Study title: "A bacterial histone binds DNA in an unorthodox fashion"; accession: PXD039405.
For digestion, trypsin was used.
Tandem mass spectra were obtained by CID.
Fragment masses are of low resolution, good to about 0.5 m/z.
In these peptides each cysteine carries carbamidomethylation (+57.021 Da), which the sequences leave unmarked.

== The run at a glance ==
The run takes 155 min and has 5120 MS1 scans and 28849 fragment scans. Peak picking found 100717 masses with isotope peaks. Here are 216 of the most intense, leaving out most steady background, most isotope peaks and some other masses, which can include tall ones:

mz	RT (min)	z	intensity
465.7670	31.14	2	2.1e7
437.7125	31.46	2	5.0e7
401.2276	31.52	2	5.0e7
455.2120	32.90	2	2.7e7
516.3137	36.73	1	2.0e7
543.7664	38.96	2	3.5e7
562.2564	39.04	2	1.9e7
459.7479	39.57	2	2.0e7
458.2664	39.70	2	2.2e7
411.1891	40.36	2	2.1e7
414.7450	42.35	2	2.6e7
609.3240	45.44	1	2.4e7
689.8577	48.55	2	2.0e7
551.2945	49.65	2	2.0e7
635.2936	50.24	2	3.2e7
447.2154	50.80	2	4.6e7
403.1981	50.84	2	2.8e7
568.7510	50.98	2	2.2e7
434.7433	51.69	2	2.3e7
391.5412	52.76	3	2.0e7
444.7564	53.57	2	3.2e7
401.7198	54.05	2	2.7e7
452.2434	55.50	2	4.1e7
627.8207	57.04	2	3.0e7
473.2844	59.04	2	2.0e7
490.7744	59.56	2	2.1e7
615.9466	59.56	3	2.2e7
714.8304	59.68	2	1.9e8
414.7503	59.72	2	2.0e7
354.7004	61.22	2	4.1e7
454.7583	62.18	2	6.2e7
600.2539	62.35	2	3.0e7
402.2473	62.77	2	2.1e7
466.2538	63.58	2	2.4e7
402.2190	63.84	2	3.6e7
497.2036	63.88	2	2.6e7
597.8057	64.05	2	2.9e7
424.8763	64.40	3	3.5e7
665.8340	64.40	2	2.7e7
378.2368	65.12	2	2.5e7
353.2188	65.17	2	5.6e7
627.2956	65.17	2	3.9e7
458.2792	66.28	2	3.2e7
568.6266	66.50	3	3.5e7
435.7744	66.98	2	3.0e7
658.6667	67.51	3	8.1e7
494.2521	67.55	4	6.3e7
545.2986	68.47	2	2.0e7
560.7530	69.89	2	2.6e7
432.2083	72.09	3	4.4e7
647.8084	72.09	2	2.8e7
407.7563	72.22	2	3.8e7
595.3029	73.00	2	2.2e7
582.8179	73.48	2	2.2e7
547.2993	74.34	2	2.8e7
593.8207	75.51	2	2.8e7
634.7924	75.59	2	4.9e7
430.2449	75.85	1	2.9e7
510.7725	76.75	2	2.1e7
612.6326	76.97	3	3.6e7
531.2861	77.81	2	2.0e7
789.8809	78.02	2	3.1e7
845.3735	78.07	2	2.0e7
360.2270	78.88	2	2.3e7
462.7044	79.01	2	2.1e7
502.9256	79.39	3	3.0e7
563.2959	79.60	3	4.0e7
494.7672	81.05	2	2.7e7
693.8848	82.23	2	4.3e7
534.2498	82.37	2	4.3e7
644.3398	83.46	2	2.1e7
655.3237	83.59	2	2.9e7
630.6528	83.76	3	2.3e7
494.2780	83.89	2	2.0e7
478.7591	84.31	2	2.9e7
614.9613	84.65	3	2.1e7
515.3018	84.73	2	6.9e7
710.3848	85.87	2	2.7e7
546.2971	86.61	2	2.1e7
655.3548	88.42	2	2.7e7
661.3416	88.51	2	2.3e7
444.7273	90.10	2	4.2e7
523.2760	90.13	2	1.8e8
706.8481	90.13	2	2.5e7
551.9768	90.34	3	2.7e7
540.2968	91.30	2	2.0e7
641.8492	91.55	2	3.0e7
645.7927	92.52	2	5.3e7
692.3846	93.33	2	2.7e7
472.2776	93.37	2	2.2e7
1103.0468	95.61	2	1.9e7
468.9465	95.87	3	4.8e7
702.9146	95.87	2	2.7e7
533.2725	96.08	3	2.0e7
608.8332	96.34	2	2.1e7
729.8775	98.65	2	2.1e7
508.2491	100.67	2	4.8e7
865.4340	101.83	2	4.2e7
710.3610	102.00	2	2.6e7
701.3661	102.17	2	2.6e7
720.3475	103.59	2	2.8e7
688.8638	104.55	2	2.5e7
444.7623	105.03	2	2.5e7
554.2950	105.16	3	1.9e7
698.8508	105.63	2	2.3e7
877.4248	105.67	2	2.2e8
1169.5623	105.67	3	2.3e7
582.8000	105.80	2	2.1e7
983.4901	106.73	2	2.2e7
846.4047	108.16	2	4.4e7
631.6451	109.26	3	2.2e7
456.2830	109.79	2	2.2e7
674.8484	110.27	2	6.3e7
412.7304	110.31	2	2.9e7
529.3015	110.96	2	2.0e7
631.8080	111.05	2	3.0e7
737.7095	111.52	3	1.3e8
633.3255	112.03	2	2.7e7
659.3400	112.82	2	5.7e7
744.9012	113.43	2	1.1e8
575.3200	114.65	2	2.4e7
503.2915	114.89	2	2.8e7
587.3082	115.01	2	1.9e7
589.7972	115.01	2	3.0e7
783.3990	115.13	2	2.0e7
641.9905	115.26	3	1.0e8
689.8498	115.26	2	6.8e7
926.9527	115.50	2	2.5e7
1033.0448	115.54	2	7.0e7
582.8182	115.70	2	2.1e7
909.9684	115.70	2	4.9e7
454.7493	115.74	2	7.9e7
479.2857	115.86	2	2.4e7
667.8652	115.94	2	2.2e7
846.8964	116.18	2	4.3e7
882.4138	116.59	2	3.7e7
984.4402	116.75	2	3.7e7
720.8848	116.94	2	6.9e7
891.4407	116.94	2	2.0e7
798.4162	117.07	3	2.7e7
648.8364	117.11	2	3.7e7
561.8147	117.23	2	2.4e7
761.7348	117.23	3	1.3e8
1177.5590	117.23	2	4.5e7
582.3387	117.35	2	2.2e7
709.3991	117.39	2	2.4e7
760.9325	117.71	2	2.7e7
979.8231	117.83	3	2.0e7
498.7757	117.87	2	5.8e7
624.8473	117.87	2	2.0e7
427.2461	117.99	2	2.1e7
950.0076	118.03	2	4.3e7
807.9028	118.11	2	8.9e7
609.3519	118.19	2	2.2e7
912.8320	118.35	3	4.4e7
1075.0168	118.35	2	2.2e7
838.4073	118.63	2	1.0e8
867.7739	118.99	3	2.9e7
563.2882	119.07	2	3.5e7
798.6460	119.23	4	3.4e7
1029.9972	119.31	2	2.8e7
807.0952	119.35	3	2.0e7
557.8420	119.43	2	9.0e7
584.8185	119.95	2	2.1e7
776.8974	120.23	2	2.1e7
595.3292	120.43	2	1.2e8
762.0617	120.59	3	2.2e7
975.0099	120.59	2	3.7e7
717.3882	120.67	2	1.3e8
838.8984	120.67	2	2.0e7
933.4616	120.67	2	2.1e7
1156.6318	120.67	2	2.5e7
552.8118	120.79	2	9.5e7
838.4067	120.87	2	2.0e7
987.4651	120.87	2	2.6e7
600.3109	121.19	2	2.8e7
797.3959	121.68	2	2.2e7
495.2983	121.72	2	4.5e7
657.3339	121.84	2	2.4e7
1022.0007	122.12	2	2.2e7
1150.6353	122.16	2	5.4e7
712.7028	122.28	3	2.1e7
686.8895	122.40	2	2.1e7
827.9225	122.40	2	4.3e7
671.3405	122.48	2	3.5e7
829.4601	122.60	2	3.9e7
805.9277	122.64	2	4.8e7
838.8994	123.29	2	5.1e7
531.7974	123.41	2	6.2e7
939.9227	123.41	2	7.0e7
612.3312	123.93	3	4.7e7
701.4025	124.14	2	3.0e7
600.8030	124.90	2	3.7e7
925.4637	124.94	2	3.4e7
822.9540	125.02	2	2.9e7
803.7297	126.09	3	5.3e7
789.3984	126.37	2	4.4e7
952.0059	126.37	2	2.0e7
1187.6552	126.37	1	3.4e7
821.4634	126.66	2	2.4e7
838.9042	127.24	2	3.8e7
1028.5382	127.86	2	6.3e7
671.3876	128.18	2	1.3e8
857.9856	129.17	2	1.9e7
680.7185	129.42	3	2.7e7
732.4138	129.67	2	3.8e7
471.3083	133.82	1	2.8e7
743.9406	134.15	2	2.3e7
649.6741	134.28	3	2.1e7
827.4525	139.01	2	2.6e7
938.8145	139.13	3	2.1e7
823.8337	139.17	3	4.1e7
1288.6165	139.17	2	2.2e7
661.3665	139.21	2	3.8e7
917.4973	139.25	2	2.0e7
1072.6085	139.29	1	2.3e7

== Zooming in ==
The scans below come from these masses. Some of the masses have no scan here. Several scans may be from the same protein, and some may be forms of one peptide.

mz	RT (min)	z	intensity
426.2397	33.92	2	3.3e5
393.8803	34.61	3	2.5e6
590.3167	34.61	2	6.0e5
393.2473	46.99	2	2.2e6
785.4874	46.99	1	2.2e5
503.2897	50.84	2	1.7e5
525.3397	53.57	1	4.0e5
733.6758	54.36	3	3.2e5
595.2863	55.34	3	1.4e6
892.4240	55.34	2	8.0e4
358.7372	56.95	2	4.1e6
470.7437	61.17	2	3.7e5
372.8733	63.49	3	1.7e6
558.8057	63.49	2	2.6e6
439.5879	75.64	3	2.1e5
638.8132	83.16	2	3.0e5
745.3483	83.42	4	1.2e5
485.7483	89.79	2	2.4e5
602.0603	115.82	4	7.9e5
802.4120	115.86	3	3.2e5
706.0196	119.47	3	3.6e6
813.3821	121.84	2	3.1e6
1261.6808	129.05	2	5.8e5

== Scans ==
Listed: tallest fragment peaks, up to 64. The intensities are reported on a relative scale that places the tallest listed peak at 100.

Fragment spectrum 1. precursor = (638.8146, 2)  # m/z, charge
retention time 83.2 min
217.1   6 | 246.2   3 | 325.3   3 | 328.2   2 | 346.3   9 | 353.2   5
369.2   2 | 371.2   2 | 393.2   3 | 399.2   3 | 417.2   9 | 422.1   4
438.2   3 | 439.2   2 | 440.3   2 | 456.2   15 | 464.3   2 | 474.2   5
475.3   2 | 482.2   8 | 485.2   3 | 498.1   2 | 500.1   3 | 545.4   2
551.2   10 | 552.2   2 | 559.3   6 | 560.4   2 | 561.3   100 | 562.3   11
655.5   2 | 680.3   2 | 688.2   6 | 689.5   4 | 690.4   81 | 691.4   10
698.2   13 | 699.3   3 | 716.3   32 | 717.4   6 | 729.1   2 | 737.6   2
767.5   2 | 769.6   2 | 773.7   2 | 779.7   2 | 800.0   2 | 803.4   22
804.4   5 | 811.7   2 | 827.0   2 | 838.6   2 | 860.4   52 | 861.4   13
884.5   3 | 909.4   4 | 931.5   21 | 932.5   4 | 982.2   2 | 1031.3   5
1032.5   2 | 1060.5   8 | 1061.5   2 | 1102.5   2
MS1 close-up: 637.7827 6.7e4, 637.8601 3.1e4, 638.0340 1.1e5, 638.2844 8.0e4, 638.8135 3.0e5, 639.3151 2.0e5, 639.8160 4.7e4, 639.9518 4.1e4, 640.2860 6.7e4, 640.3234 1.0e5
Fragment annotation:
- 217.1: b2
- 246.2: y2
- 328.2: b3-H2O
- 393.2: y3
- 399.2: b4-H2O
- 417.2: b4
- 456.2: b5-H2O
- 464.3: y4
- 474.2: b5
- 475.3: b5 isotope
- 559.3: a6
- 561.3: y5
- 562.3: y5 isotope
- 690.4: y6
- 691.4: y6 isotope
- 698.2: b7-H2O
- 699.3: b7-H2O isotope
- 716.3: b7
- 717.4: b7 isotope
- 803.4: y7
- 804.4: y7 isotope
- 860.4: y8
- 861.4: y8 isotope
- 884.5: b9
- 931.5: y9
- 932.5: y9 isotope
- 1031.3: b10
- 1032.5: b10 isotope
- 1060.5: y10
- 1061.5: y10 isotope
- 1102.5: b11
Match: SEEAGLEPAFAR
ID confidence: confident, 99%
Also possible: -
Protein: Nucleotide-utilizing enzyme (cinA, Q6MNP3)

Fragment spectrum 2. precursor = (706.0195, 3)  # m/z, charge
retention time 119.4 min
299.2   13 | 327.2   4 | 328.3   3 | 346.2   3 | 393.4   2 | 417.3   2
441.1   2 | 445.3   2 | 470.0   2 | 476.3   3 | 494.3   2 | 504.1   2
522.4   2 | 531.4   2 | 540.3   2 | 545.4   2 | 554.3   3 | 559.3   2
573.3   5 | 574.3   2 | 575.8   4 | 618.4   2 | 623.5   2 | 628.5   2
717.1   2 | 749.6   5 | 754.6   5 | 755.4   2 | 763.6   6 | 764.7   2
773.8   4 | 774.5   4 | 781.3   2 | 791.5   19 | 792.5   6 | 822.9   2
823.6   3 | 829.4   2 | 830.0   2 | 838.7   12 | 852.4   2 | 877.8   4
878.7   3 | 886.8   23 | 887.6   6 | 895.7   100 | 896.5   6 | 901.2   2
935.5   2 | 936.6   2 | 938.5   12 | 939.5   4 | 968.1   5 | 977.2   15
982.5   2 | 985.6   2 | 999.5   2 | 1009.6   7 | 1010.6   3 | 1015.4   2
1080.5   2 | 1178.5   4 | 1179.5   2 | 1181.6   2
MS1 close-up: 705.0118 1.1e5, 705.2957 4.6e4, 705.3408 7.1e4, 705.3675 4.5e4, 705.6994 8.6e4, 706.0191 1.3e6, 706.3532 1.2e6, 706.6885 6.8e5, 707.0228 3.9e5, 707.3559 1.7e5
Fragment annotation:
- 299.2: a2
- 327.2: b2
- 476.3: y4-H2O
- 554.3: b9²⁺
- 573.3: y5-H2O
- 574.3: y5-H2O isotope
- 791.5: y7
- 792.5: y7 isotope
- 838.7: y15²⁺
- 886.8: y16-H2O²⁺ or y16-NH3²⁺
- 895.7: y16²⁺
- 938.5: y8
- 939.5: y8 isotope
- 977.2: y17²⁺
- 1009.6: y9
- 1010.6: y9 isotope
- 1080.5: y10
- 1178.5: b10
- 1179.5: b10 isotope
- 1181.6: y11
Match: YYNEDLHTAAFSLPTFVK
ID confidence: confident, 99%
Also possible: -
Protein: S-adenosylmethionine decarboxylase proenzyme (speE, Q6MHD4)

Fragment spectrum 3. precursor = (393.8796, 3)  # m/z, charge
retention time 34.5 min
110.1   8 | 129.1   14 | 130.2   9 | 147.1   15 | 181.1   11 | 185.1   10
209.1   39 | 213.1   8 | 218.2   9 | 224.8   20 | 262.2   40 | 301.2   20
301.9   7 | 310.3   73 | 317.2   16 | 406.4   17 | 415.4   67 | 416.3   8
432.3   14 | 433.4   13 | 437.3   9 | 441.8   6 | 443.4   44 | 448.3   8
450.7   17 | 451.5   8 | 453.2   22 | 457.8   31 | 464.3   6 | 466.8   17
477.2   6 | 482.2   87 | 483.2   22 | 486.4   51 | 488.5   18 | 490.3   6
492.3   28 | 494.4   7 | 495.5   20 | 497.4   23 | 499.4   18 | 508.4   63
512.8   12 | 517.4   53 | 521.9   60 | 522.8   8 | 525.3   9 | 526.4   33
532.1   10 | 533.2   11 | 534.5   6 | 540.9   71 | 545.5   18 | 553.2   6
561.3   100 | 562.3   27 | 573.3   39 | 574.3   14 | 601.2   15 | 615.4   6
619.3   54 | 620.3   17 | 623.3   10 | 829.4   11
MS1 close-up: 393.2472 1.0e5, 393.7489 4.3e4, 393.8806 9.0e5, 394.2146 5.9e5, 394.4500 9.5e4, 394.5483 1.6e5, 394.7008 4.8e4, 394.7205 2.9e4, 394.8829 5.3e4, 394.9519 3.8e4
Fragment annotation:
- 110.1: imm. H
- 129.1: y1-H2O
- 147.1: y1
- 181.1: a2
- 209.1: b2
- 224.8: b5²⁺
- 301.2: y8³⁺ or y5-H2O²⁺
- 310.3: y5²⁺
- 415.4: y7²⁺
- 441.8: y8-H2O²⁺
- 448.3: b5
- 450.7: y8²⁺
- 457.8: b9-H2O²⁺
- 464.3: y4-H2O
- 466.8: b9²⁺
- 477.2: y9-H2O²⁺
- 482.2: y4
- 483.2: y4 isotope
- 486.4: y9²⁺
- 508.4: b10-H2O²⁺
- 517.4: b10²⁺
- 521.9: y10²⁺
- 561.3: b6
- 562.3: b6 isotope
- 619.3: y5
- 620.3: y5 isotope
- 829.4: y7
Match: HAAAPLHSFTK
ID confidence: confident, 99%
Also possible: -
Protein: Thiol:disulfide interchange protein dsbA (dsbA, Q6MLA8)

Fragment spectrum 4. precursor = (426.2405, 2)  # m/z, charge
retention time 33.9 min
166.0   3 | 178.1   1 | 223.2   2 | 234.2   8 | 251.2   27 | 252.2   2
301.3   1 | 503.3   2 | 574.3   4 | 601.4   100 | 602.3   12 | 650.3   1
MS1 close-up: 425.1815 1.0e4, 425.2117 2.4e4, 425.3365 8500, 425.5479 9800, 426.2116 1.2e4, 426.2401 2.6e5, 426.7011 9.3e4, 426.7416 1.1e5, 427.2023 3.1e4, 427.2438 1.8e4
Fragment annotation:
- 223.2: a2
- 234.2: b2-NH3
- 251.2: b2
- 574.3: b5-H2O
- 601.4: y5
- 602.3: y5 isotope
Match: HIPEDLK
ID confidence: leaning, 75%
Also possible: something else, doubtful, 25%
Protein: Uncharacterized protein (B9G79_16460, A0A1Z3NC83), if the peptide is right

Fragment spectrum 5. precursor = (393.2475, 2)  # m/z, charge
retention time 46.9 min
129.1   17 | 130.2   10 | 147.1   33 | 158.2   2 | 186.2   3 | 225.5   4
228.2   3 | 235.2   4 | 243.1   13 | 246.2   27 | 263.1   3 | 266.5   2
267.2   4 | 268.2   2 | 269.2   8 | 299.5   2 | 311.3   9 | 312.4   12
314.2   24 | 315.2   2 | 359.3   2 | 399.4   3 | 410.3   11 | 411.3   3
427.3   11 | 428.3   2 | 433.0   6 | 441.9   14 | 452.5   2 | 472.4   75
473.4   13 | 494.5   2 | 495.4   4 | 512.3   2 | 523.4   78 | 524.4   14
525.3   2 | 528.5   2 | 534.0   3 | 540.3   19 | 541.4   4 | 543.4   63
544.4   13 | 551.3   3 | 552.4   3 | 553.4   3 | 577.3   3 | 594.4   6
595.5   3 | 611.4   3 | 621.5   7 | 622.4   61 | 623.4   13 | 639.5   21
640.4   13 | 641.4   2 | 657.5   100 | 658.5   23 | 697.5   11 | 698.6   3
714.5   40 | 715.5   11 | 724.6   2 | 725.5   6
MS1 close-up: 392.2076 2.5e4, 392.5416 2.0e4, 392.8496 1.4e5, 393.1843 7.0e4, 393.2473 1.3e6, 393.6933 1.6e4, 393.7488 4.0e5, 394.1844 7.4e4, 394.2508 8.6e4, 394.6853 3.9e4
Fragment annotation:
- 129.1: b2
- 147.1: y1
- 228.2: y2-H2O
- 243.1: b3
- 246.2: y2
- 314.2: b4
- 359.3: y3
- 410.3: b5-NH3
- 411.3: b5-NH3 isotope
- 427.3: b5
- 428.3: b5 isotope
- 472.4: y4
- 473.4: y4 isotope
- 512.3: a6
- 523.4: b6-NH3
- 524.4: b6-NH3 isotope
- 540.3: b6
- 541.4: b6 isotope
- 543.4: y5
- 544.4: y5 isotope
- 611.4: a7
- 622.4: b7-NH3
- 623.4: b7-NH3 isotope
- 639.5: b7
- 657.5: y6
- 658.5: y6 isotope
- 714.5: y7
- 715.5: y7 isotope
Match: AGNALLVK
ID confidence: confident, 99%
Also possible: -
Protein: Enolase (eno, Q6MPQ2)

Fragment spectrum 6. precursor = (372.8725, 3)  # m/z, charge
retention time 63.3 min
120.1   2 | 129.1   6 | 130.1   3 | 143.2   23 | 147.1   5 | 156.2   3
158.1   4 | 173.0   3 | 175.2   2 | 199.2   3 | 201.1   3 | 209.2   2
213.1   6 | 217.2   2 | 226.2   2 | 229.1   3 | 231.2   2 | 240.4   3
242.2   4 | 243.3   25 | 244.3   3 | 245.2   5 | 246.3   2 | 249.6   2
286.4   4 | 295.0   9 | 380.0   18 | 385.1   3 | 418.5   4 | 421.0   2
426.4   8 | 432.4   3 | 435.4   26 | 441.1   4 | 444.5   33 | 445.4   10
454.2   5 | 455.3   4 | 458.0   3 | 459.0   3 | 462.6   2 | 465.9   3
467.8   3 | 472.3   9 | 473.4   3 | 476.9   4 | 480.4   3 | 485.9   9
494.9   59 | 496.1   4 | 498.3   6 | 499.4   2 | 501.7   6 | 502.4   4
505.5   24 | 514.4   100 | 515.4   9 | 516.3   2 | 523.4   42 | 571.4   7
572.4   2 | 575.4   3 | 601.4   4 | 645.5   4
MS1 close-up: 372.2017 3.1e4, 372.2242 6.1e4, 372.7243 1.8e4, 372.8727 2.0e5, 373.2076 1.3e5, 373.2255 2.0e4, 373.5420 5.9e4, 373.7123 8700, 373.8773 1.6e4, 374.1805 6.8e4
Fragment annotation:
- 120.1: imm. F
- 147.1: y1
- 243.3: y2-NH3
- 380.0: y6²⁺
- 435.4: y7-H2O²⁺
- 444.5: y7²⁺
- 472.3: b5
- 473.4: b5 isotope
- 485.9: b9²⁺ or y8-H2O²⁺
- 494.9: y8²⁺
- 498.3: y4
- 499.4: y4 isotope
- 514.4: y9-H2O²⁺
- 523.4: y9²⁺
- 645.5: y5
Match: AGTEIFHTLK
ID confidence: confident, 99%
Also possible: -
Protein: Enolase (eno, Q6MPQ2)

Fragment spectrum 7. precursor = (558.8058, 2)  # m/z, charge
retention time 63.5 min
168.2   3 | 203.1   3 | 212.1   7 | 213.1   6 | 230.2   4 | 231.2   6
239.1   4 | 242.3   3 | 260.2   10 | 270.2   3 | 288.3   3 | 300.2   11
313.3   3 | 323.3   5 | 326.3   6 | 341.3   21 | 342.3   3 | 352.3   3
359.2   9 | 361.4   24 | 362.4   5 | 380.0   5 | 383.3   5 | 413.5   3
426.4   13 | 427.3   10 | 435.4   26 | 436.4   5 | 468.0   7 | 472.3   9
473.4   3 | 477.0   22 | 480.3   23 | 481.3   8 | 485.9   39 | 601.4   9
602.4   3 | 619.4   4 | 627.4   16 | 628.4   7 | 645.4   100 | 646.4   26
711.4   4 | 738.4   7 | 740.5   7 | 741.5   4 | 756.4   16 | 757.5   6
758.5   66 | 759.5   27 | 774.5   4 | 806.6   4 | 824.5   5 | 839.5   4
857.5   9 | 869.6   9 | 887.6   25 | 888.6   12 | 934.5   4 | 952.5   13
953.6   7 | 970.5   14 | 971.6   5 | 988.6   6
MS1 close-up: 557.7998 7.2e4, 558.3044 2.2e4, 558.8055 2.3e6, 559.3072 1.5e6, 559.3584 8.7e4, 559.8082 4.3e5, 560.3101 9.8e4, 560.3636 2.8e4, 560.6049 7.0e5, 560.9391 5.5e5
Fragment annotation:
- 212.1: b3-H2O
- 230.2: b3
- 242.3: y2-H2O
- 260.2: y2
- 323.3: y5²⁺
- 341.3: b4-H2O
- 359.2: b4
- 361.4: y3
- 362.4: y3 isotope
- 435.4: y7-H2O²⁺
- 472.3: b5
- 473.4: b5 isotope
- 480.3: y4-H2O
- 485.9: b9²⁺ or y8-H2O²⁺
- 601.4: b6-H2O
- 602.4: b6-H2O isotope
- 619.4: b6
- 627.4: y5-H2O
- 645.4: y5
- 646.4: y5 isotope
- 738.4: b7-H2O
- 740.5: y6-H2O
- 756.4: b7
- 757.5: b7 isotope
- 758.5: y6
- 759.5: y6 isotope
- 839.5: b8-H2O
- 857.5: b8
- 869.6: y7-H2O
- 887.6: y7
- 888.6: y7 isotope
- 952.5: b9-H2O
- 953.6: b9-H2O isotope
- 970.5: b9
- 988.6: y8
Match: AGTEIFHTLK
ID confidence: confident, 99%
Also possible: -
Protein: Enolase (eno, Q6MPQ2)

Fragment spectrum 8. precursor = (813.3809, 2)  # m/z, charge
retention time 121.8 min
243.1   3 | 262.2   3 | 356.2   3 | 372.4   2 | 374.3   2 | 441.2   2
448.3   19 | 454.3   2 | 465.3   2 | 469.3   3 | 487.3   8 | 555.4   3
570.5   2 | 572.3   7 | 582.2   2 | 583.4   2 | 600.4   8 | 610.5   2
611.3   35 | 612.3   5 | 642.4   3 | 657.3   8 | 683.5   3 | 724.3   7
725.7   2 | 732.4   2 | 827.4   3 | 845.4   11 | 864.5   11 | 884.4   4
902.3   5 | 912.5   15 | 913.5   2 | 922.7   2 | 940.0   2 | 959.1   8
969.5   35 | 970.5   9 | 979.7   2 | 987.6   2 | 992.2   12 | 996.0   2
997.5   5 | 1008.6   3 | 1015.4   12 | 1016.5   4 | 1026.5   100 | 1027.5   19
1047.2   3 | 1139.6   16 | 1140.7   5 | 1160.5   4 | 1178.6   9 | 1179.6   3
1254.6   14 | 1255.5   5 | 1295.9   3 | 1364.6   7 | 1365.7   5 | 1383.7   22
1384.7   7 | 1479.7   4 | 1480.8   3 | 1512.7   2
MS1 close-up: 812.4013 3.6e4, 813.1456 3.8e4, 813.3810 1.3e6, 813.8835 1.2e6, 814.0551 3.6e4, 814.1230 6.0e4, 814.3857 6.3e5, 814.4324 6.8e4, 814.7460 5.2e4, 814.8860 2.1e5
Fragment annotation:
- 243.1: b2
- 262.2: y2
- 448.3: y3
- 469.3: b4-H2O
- 487.3: b4
- 572.3: a5
- 582.2: b5-H2O
- 600.4: b5
- 611.3: y4
- 612.3: y4 isotope
- 657.3: b6
- 724.3: y5
- 827.4: b8-H2O
- 845.4: b8
- 884.4: b9-H2O
- 902.3: b9
- 912.5: y7
- 913.5: y7 isotope
- 969.5: y8
- 970.5: y8 isotope
- 997.5: b10-H2O
- 1008.6: y9-H2O
- 1015.4: b10
- 1016.5: b10 isotope
- 1026.5: y9
- 1027.5: y9 isotope
- 1139.6: y10
- 1140.7: y10 isotope
- 1160.5: b11-H2O
- 1178.6: b11
- 1179.6: b11 isotope
- 1254.6: y11
- 1255.5: y11 isotope
- 1364.6: b12
- 1383.7: y12
- 1384.7: y12 isotope
- 1479.7: b13
- 1480.8: b13 isotope
- 1512.7: y13
Match: IEEDLGGMGLYWDK
ID confidence: confident, 99%
Also possible: -
Protein: Enolase (eno, Q6MPQ2)

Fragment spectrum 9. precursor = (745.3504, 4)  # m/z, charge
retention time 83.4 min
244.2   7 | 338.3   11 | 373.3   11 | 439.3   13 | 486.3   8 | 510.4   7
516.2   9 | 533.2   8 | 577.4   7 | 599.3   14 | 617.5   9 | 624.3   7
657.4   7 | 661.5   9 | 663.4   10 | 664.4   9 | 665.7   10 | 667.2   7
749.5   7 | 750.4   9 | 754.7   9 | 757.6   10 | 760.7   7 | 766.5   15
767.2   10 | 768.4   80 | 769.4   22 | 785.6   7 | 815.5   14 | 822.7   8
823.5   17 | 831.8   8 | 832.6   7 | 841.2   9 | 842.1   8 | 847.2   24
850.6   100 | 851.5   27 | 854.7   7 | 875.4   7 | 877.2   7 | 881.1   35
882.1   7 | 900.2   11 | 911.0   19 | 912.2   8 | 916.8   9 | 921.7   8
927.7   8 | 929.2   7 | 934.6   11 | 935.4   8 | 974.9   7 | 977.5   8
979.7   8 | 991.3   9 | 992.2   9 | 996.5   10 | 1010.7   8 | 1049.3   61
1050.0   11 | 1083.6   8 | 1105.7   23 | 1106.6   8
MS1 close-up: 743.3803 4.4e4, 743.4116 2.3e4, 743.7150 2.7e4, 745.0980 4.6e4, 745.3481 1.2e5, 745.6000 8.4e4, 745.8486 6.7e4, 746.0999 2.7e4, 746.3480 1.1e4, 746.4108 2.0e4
Fragment annotation: no assignments
Match: unidentified

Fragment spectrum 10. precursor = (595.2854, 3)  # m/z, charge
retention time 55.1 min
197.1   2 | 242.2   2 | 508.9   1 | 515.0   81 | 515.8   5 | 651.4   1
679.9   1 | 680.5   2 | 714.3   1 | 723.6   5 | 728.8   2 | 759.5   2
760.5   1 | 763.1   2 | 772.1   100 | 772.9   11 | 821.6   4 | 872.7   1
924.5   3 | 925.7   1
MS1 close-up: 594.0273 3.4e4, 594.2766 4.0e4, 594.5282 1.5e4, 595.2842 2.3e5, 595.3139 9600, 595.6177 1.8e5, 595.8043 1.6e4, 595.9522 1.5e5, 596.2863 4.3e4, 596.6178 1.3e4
Fragment annotation:
- 242.2: b3
- 515.0: y15³⁺
- 723.6: y14²⁺
- 772.1: y15²⁺
- 821.6: y16²⁺
Match: AAVPSGASTGAHEACELR
ID confidence: fairly confident, 90%
Also possible: -
Protein: Enolase (eno, Q6MPQ2)

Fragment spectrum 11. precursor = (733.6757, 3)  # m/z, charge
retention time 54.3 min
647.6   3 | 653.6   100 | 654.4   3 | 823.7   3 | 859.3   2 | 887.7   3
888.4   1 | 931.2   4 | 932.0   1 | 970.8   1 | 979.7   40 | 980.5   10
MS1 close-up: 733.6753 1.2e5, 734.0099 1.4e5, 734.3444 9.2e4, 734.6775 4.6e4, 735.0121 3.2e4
Compared with scan 10, this peptide measures about 415.17 Da heavier. Shifted by that mass, divided by the ion's charge: that scan's y14²⁺ to 931.2 (y18²⁺ here), y15²⁺ to 979.7 (y19²⁺ here), y15³⁺ to 653.6 (y19³⁺ here).
Fragment annotation:
- 653.6: y19³⁺
- 823.7: y15²⁺
- 887.7: y17²⁺
- 931.2: y18²⁺
- 979.7: y19²⁺
Match: AAVPSGASTGAHEACELRDGDK
ID confidence: tentative, 60%
Also possible: something else, tentative, 40%
Protein: Enolase (eno, Q6MPQ2), if the peptide is right

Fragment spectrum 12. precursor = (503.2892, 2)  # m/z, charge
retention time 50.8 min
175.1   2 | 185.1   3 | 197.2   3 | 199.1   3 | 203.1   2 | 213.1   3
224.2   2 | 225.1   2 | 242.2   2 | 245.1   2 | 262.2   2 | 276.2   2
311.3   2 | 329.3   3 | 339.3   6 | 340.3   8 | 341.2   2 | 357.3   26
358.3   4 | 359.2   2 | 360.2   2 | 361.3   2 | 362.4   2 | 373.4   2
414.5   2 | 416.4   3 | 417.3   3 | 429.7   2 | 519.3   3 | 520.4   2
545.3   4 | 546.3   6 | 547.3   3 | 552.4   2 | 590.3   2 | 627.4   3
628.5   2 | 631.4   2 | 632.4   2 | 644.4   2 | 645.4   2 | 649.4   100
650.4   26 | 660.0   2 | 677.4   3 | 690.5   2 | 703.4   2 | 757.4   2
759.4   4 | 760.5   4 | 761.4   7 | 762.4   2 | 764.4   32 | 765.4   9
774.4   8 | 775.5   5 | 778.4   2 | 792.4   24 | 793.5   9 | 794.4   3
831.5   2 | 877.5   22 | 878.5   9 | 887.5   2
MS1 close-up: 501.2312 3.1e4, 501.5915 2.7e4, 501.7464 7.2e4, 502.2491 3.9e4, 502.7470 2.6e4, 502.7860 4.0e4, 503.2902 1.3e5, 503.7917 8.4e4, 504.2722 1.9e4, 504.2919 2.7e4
Fragment annotation:
- 175.1: y1
- 224.2: b2-H2O
- 242.2: b2
- 329.3: a3
- 339.3: b3-H2O
- 340.3: b3-NH3
- 357.3: b3
- 358.3: b3 isotope
- 552.4: y4
- 632.4: y5-NH3
- 649.4: y5
- 650.4: y5 isotope
- 764.4: y6
- 765.4: y6 isotope
- 831.5: b7
- 877.5: y7
- 878.5: y7 isotope
Match: KLDPYLTR
ID confidence: confident, 99%
Also possible: -
Protein: Nucleotide-utilizing enzyme (cinA, Q6MNP3)

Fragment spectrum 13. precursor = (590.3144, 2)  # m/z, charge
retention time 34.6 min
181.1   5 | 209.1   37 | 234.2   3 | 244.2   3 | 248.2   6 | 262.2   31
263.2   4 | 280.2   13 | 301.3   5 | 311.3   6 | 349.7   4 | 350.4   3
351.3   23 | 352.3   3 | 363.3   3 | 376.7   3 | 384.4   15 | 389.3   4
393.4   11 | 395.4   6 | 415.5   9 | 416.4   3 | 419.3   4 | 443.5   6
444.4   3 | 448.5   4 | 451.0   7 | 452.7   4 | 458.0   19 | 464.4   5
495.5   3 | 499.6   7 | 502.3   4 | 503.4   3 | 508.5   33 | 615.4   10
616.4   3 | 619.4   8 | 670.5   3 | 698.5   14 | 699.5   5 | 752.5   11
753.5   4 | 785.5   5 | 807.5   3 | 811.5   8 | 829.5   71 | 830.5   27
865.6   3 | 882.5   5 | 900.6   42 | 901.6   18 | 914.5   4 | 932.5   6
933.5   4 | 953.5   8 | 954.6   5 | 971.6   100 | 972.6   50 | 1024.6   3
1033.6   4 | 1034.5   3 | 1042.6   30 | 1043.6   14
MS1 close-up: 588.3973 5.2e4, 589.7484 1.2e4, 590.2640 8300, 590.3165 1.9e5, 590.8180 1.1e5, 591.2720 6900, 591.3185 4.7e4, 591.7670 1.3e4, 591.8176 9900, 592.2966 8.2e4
Same neutral mass as scan 3, in a different charge state and at about the same time. Shared peaks include that scan's b2, y5, y7 and y7²⁺.
Fragment annotation:
- 181.1: a2
- 209.1: b2
- 248.2: y2
- 262.2: b3-H2O
- 280.2: b3
- 351.3: b4
- 352.3: b4 isotope
- 384.4: b8-H2O²⁺
- 393.4: b8²⁺
- 395.4: y3
- 415.5: y7²⁺
- 458.0: b9-H2O²⁺
- 464.4: y4-H2O
- 619.4: y5
- 670.5: a7
- 698.5: b7
- 699.5: b7 isotope
- 785.5: b8
- 811.5: y7-H2O
- 829.5: y7
- 830.5: y7 isotope
- 882.5: y8-H2O
- 900.6: y8
- 901.6: y8 isotope
- 914.5: b9-H2O
- 932.5: b9
- 933.5: b9 isotope
- 953.5: y9-H2O
- 971.6: y9
- 972.6: y9 isotope
- 1024.6: y10-H2O
- 1033.6: b10
- 1034.5: b10 isotope
- 1042.6: y10
- 1043.6: y10 isotope
Match: HAAAPLHSFTK
ID confidence: confident, 99%
Also possible: -
Protein: Thiol:disulfide interchange protein dsbA (dsbA, Q6MLA8)

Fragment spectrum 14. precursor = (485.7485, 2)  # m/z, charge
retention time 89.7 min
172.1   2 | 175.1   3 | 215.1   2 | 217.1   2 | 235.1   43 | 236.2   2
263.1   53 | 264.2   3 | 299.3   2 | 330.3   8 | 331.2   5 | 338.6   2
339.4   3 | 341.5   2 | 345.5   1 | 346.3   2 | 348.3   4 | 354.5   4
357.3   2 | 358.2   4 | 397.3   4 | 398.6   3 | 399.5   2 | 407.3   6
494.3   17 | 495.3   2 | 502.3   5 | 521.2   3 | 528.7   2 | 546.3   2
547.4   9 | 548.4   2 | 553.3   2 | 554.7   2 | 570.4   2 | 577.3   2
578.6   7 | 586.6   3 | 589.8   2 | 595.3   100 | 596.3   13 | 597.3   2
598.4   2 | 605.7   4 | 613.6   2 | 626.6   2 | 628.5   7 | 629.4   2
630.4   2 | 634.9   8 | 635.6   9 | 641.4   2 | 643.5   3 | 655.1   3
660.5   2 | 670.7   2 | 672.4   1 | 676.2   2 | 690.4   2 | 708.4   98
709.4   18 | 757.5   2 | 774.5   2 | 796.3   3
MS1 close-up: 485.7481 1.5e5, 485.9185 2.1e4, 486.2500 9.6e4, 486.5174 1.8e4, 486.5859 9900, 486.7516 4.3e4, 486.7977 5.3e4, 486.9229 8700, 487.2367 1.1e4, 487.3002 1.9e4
Fragment annotation:
- 235.1: a2
- 263.1: b2
- 348.3: a3
- 358.2: b3-H2O
- 407.3: y3
- 494.3: y4
- 495.3: y4 isotope
- 546.3: b5-H2O
- 595.3: y5
- 596.3: y5 isotope
- 690.4: y6-H2O
- 708.4: y6
- 709.4: y6 isotope
Match: DFITSPYK
ID confidence: leaning, 75%
Also possible: something else, doubtful, 25%
Protein: Nucleotide-utilizing enzyme (cinA, Q6MNP3), if the peptide is right

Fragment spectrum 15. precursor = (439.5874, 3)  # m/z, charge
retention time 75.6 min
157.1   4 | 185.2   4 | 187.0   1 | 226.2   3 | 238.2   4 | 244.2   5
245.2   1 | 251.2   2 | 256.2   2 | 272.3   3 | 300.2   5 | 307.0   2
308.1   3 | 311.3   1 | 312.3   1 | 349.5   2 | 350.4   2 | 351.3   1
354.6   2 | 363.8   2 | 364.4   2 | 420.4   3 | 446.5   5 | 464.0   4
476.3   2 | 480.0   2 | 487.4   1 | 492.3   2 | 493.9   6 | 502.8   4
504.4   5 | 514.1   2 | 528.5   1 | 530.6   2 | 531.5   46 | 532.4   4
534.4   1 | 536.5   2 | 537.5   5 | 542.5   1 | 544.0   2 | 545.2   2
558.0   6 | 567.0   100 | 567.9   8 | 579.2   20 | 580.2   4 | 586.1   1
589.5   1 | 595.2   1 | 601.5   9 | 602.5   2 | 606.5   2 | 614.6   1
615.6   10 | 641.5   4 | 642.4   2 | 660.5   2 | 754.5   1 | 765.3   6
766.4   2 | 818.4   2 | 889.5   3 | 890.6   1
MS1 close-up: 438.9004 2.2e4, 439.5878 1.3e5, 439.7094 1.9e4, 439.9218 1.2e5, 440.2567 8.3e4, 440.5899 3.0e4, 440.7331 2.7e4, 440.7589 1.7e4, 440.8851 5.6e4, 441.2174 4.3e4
Fragment annotation:
- 185.2: b2
- 226.2: y2-H2O
- 238.2: b3-H2O
- 244.2: y2
- 256.2: b3
- 446.5: y7²⁺
- 464.0: b9²⁺
- 502.8: y8²⁺
- 504.4: y4
- 531.5: y9²⁺
- 537.5: b10²⁺
- 567.0: y10²⁺
- 615.6: y11²⁺
- 641.5: y5
- 642.4: y5 isotope
Match: SPAGLHLHIFPK
ID confidence: confident, 99%
Also possible: -
Protein: Nucleotide-utilizing enzyme (cinA, Q6MNP3)

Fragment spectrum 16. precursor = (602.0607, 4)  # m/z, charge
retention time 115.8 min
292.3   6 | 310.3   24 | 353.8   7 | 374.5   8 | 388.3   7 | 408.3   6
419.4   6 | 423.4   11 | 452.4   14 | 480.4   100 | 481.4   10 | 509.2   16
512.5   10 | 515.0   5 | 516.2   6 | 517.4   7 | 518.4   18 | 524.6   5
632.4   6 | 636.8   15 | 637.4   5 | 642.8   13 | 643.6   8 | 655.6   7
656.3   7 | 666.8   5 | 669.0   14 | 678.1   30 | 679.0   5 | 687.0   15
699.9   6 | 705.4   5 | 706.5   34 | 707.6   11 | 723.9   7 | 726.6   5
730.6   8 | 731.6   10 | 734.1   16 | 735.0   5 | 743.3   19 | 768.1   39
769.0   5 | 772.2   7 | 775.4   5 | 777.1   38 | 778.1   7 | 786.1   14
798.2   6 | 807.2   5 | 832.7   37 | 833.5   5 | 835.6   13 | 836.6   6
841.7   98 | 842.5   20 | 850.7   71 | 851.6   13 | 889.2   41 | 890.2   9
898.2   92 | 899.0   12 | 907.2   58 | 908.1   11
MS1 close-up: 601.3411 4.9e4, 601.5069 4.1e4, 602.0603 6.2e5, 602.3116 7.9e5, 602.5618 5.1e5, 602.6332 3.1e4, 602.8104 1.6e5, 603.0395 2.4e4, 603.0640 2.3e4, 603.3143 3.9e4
Fragment annotation:
- 292.3: y2-H2O
- 310.3: y2
- 423.4: y3
- 480.4: y4
- 481.4: y4 isotope
- 518.4: b9²⁺
- 687.0: b12²⁺
- 706.5: y6
- 707.6: y6 isotope
- 734.1: y14-H2O²⁺
- 743.3: y14²⁺
- 775.4: b6-H2O
- 777.1: b14-H2O²⁺
- 786.1: b14²⁺
- 807.2: y15²⁺
- 835.6: y7
- 836.6: y7 isotope
- 841.7: b15-H2O²⁺
- 850.7: b15²⁺
- 898.2: b16-H2O²⁺
- 907.2: b16²⁺
Match: EGKYEWQGGHISPTELLGIYK
ID confidence: confident, 99%
Also possible: -
Protein: Enolase (eno, Q6MPQ2)

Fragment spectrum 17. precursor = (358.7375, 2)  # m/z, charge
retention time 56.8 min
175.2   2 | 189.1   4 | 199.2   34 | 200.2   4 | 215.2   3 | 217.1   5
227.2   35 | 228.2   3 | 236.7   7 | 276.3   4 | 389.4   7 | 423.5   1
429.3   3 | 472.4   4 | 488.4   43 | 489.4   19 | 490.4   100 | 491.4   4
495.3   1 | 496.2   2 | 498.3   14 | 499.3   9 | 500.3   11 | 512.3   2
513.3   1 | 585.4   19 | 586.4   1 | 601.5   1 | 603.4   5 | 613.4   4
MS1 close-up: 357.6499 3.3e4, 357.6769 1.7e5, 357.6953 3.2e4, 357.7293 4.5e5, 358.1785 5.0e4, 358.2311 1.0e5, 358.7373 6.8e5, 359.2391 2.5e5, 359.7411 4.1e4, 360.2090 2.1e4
Fragment annotation:
- 199.2: a2
- 217.1: y4²⁺
- 227.2: b2
- 472.4: y5-H2O
- 490.4: y5
- 491.4: y5 isotope
- 585.4: y6-H2O
- 603.4: y6
Match: LIGKSAK
ID confidence: leaning, 80%
Also possible: something else, doubtful, 20%
Protein: NeuB family protein (LMANV2_660056, A0AAQ1SQH2, Leptospira interrogans), if the peptide is right

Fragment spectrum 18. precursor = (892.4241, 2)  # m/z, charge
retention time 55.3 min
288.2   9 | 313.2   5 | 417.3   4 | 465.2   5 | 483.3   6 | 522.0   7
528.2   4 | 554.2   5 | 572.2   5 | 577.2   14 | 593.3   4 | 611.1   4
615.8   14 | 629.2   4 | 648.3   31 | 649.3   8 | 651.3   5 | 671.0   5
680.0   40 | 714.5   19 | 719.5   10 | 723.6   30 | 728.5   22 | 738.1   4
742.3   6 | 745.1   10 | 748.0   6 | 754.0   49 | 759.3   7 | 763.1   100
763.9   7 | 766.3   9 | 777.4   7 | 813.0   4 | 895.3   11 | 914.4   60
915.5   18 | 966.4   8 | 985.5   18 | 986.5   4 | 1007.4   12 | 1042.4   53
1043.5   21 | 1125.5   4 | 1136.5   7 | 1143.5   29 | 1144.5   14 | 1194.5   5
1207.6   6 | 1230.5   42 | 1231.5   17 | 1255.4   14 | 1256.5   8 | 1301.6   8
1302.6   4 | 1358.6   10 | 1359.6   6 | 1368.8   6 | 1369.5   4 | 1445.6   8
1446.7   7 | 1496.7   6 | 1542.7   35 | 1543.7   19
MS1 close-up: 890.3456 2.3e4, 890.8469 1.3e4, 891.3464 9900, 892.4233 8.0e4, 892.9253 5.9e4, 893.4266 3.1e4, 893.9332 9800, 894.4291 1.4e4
Fragment annotation:
- 288.2: y2
- 417.3: y3
- 465.2: b6-H2O
- 483.3: b6
- 554.2: b7
- 572.2: y10²⁺
- 577.2: y4
- 615.8: y11²⁺
- 648.3: y5
- 649.3: y5 isotope
- 651.3: y12²⁺
- 680.0: y13²⁺
- 714.5: y14-H2O²⁺
- 723.6: y14²⁺
- 742.3: b9
- 759.3: y6-H2O
- 763.1: y15-H2O²⁺
- 777.4: y6
- 914.4: y7
- 915.5: y7 isotope
- 985.5: y8
- 986.5: y8 isotope
- 1007.4: b12
- 1042.4: y9
- 1043.5: y9 isotope
- 1125.5: y10-H2O
- 1136.5: b13
- 1143.5: y10
- 1144.5: y10 isotope
- 1207.6: b14
- 1230.5: y11
- 1231.5: y11 isotope
- 1301.6: y12
- 1302.6: y12 isotope
- 1358.6: y13
- 1359.6: y13 isotope
- 1445.6: y14
- 1446.7: y14 isotope
- 1496.7: b16
- 1542.7: y15
- 1543.7: y15 isotope
Match: AAVPSGASTGAHEACELR
ID confidence: confident, 99%
Also possible: -
Protein: Enolase (eno, Q6MPQ2)

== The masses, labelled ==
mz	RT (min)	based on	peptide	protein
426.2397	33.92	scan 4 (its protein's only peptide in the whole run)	HIPEDLK (uncertain)	Uncharacterized protein (A0A1Z3NC83), if the peptide is right (rests on one peptide)
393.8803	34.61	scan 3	HAAAPLHSFTK	dsbA
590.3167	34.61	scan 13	HAAAPLHSFTK	dsbA
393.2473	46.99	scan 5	AGNALLVK	eno
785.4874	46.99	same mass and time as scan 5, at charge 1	AGNALLVK	eno
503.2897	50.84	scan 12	KLDPYLTR	cinA
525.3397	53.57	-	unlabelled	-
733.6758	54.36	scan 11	AAVPSGASTGAHEACELRDGDK (uncertain)	eno, if the peptide is right
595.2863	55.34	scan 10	AAVPSGASTGAHEACELR	eno
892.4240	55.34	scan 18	AAVPSGASTGAHEACELR	eno
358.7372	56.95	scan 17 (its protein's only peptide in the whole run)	LIGKSAK (uncertain)	NeuB family protein (A0AAQ1SQH2), if the peptide is right (rests on one peptide)
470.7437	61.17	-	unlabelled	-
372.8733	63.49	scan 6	AGTEIFHTLK	eno
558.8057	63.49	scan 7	AGTEIFHTLK	eno
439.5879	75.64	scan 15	SPAGLHLHIFPK	cinA
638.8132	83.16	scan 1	SEEAGLEPAFAR	cinA
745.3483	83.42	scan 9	unlabelled	-
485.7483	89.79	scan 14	DFITSPYK (uncertain)	cinA, if the peptide is right
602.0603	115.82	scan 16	EGKYEWQGGHISPTELLGIYK	eno
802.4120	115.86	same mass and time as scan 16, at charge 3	EGKYEWQGGHISPTELLGIYK	eno
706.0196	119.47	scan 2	YYNEDLHTAAFSLPTFVK	speE
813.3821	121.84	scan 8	IEEDLGGMGLYWDK	eno
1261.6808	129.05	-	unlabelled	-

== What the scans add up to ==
- Scans 1, 12 and 15: 3 peptides of Nucleotide-utilizing enzyme (cinA, Q6MNP3). These scans cover residues 57-64, 109-120 and 189-200 of its 249 residues. Scan 14 may belong here too.
- Scans 5, 6, 7, 8, 10, 16 and 18: 5 peptides of Enolase (eno, Q6MPQ2). These scans cover residues 35-52, 181-190, 251-271, 328-335 and 405-418 of its 422 residues. Scan 11 may belong here too.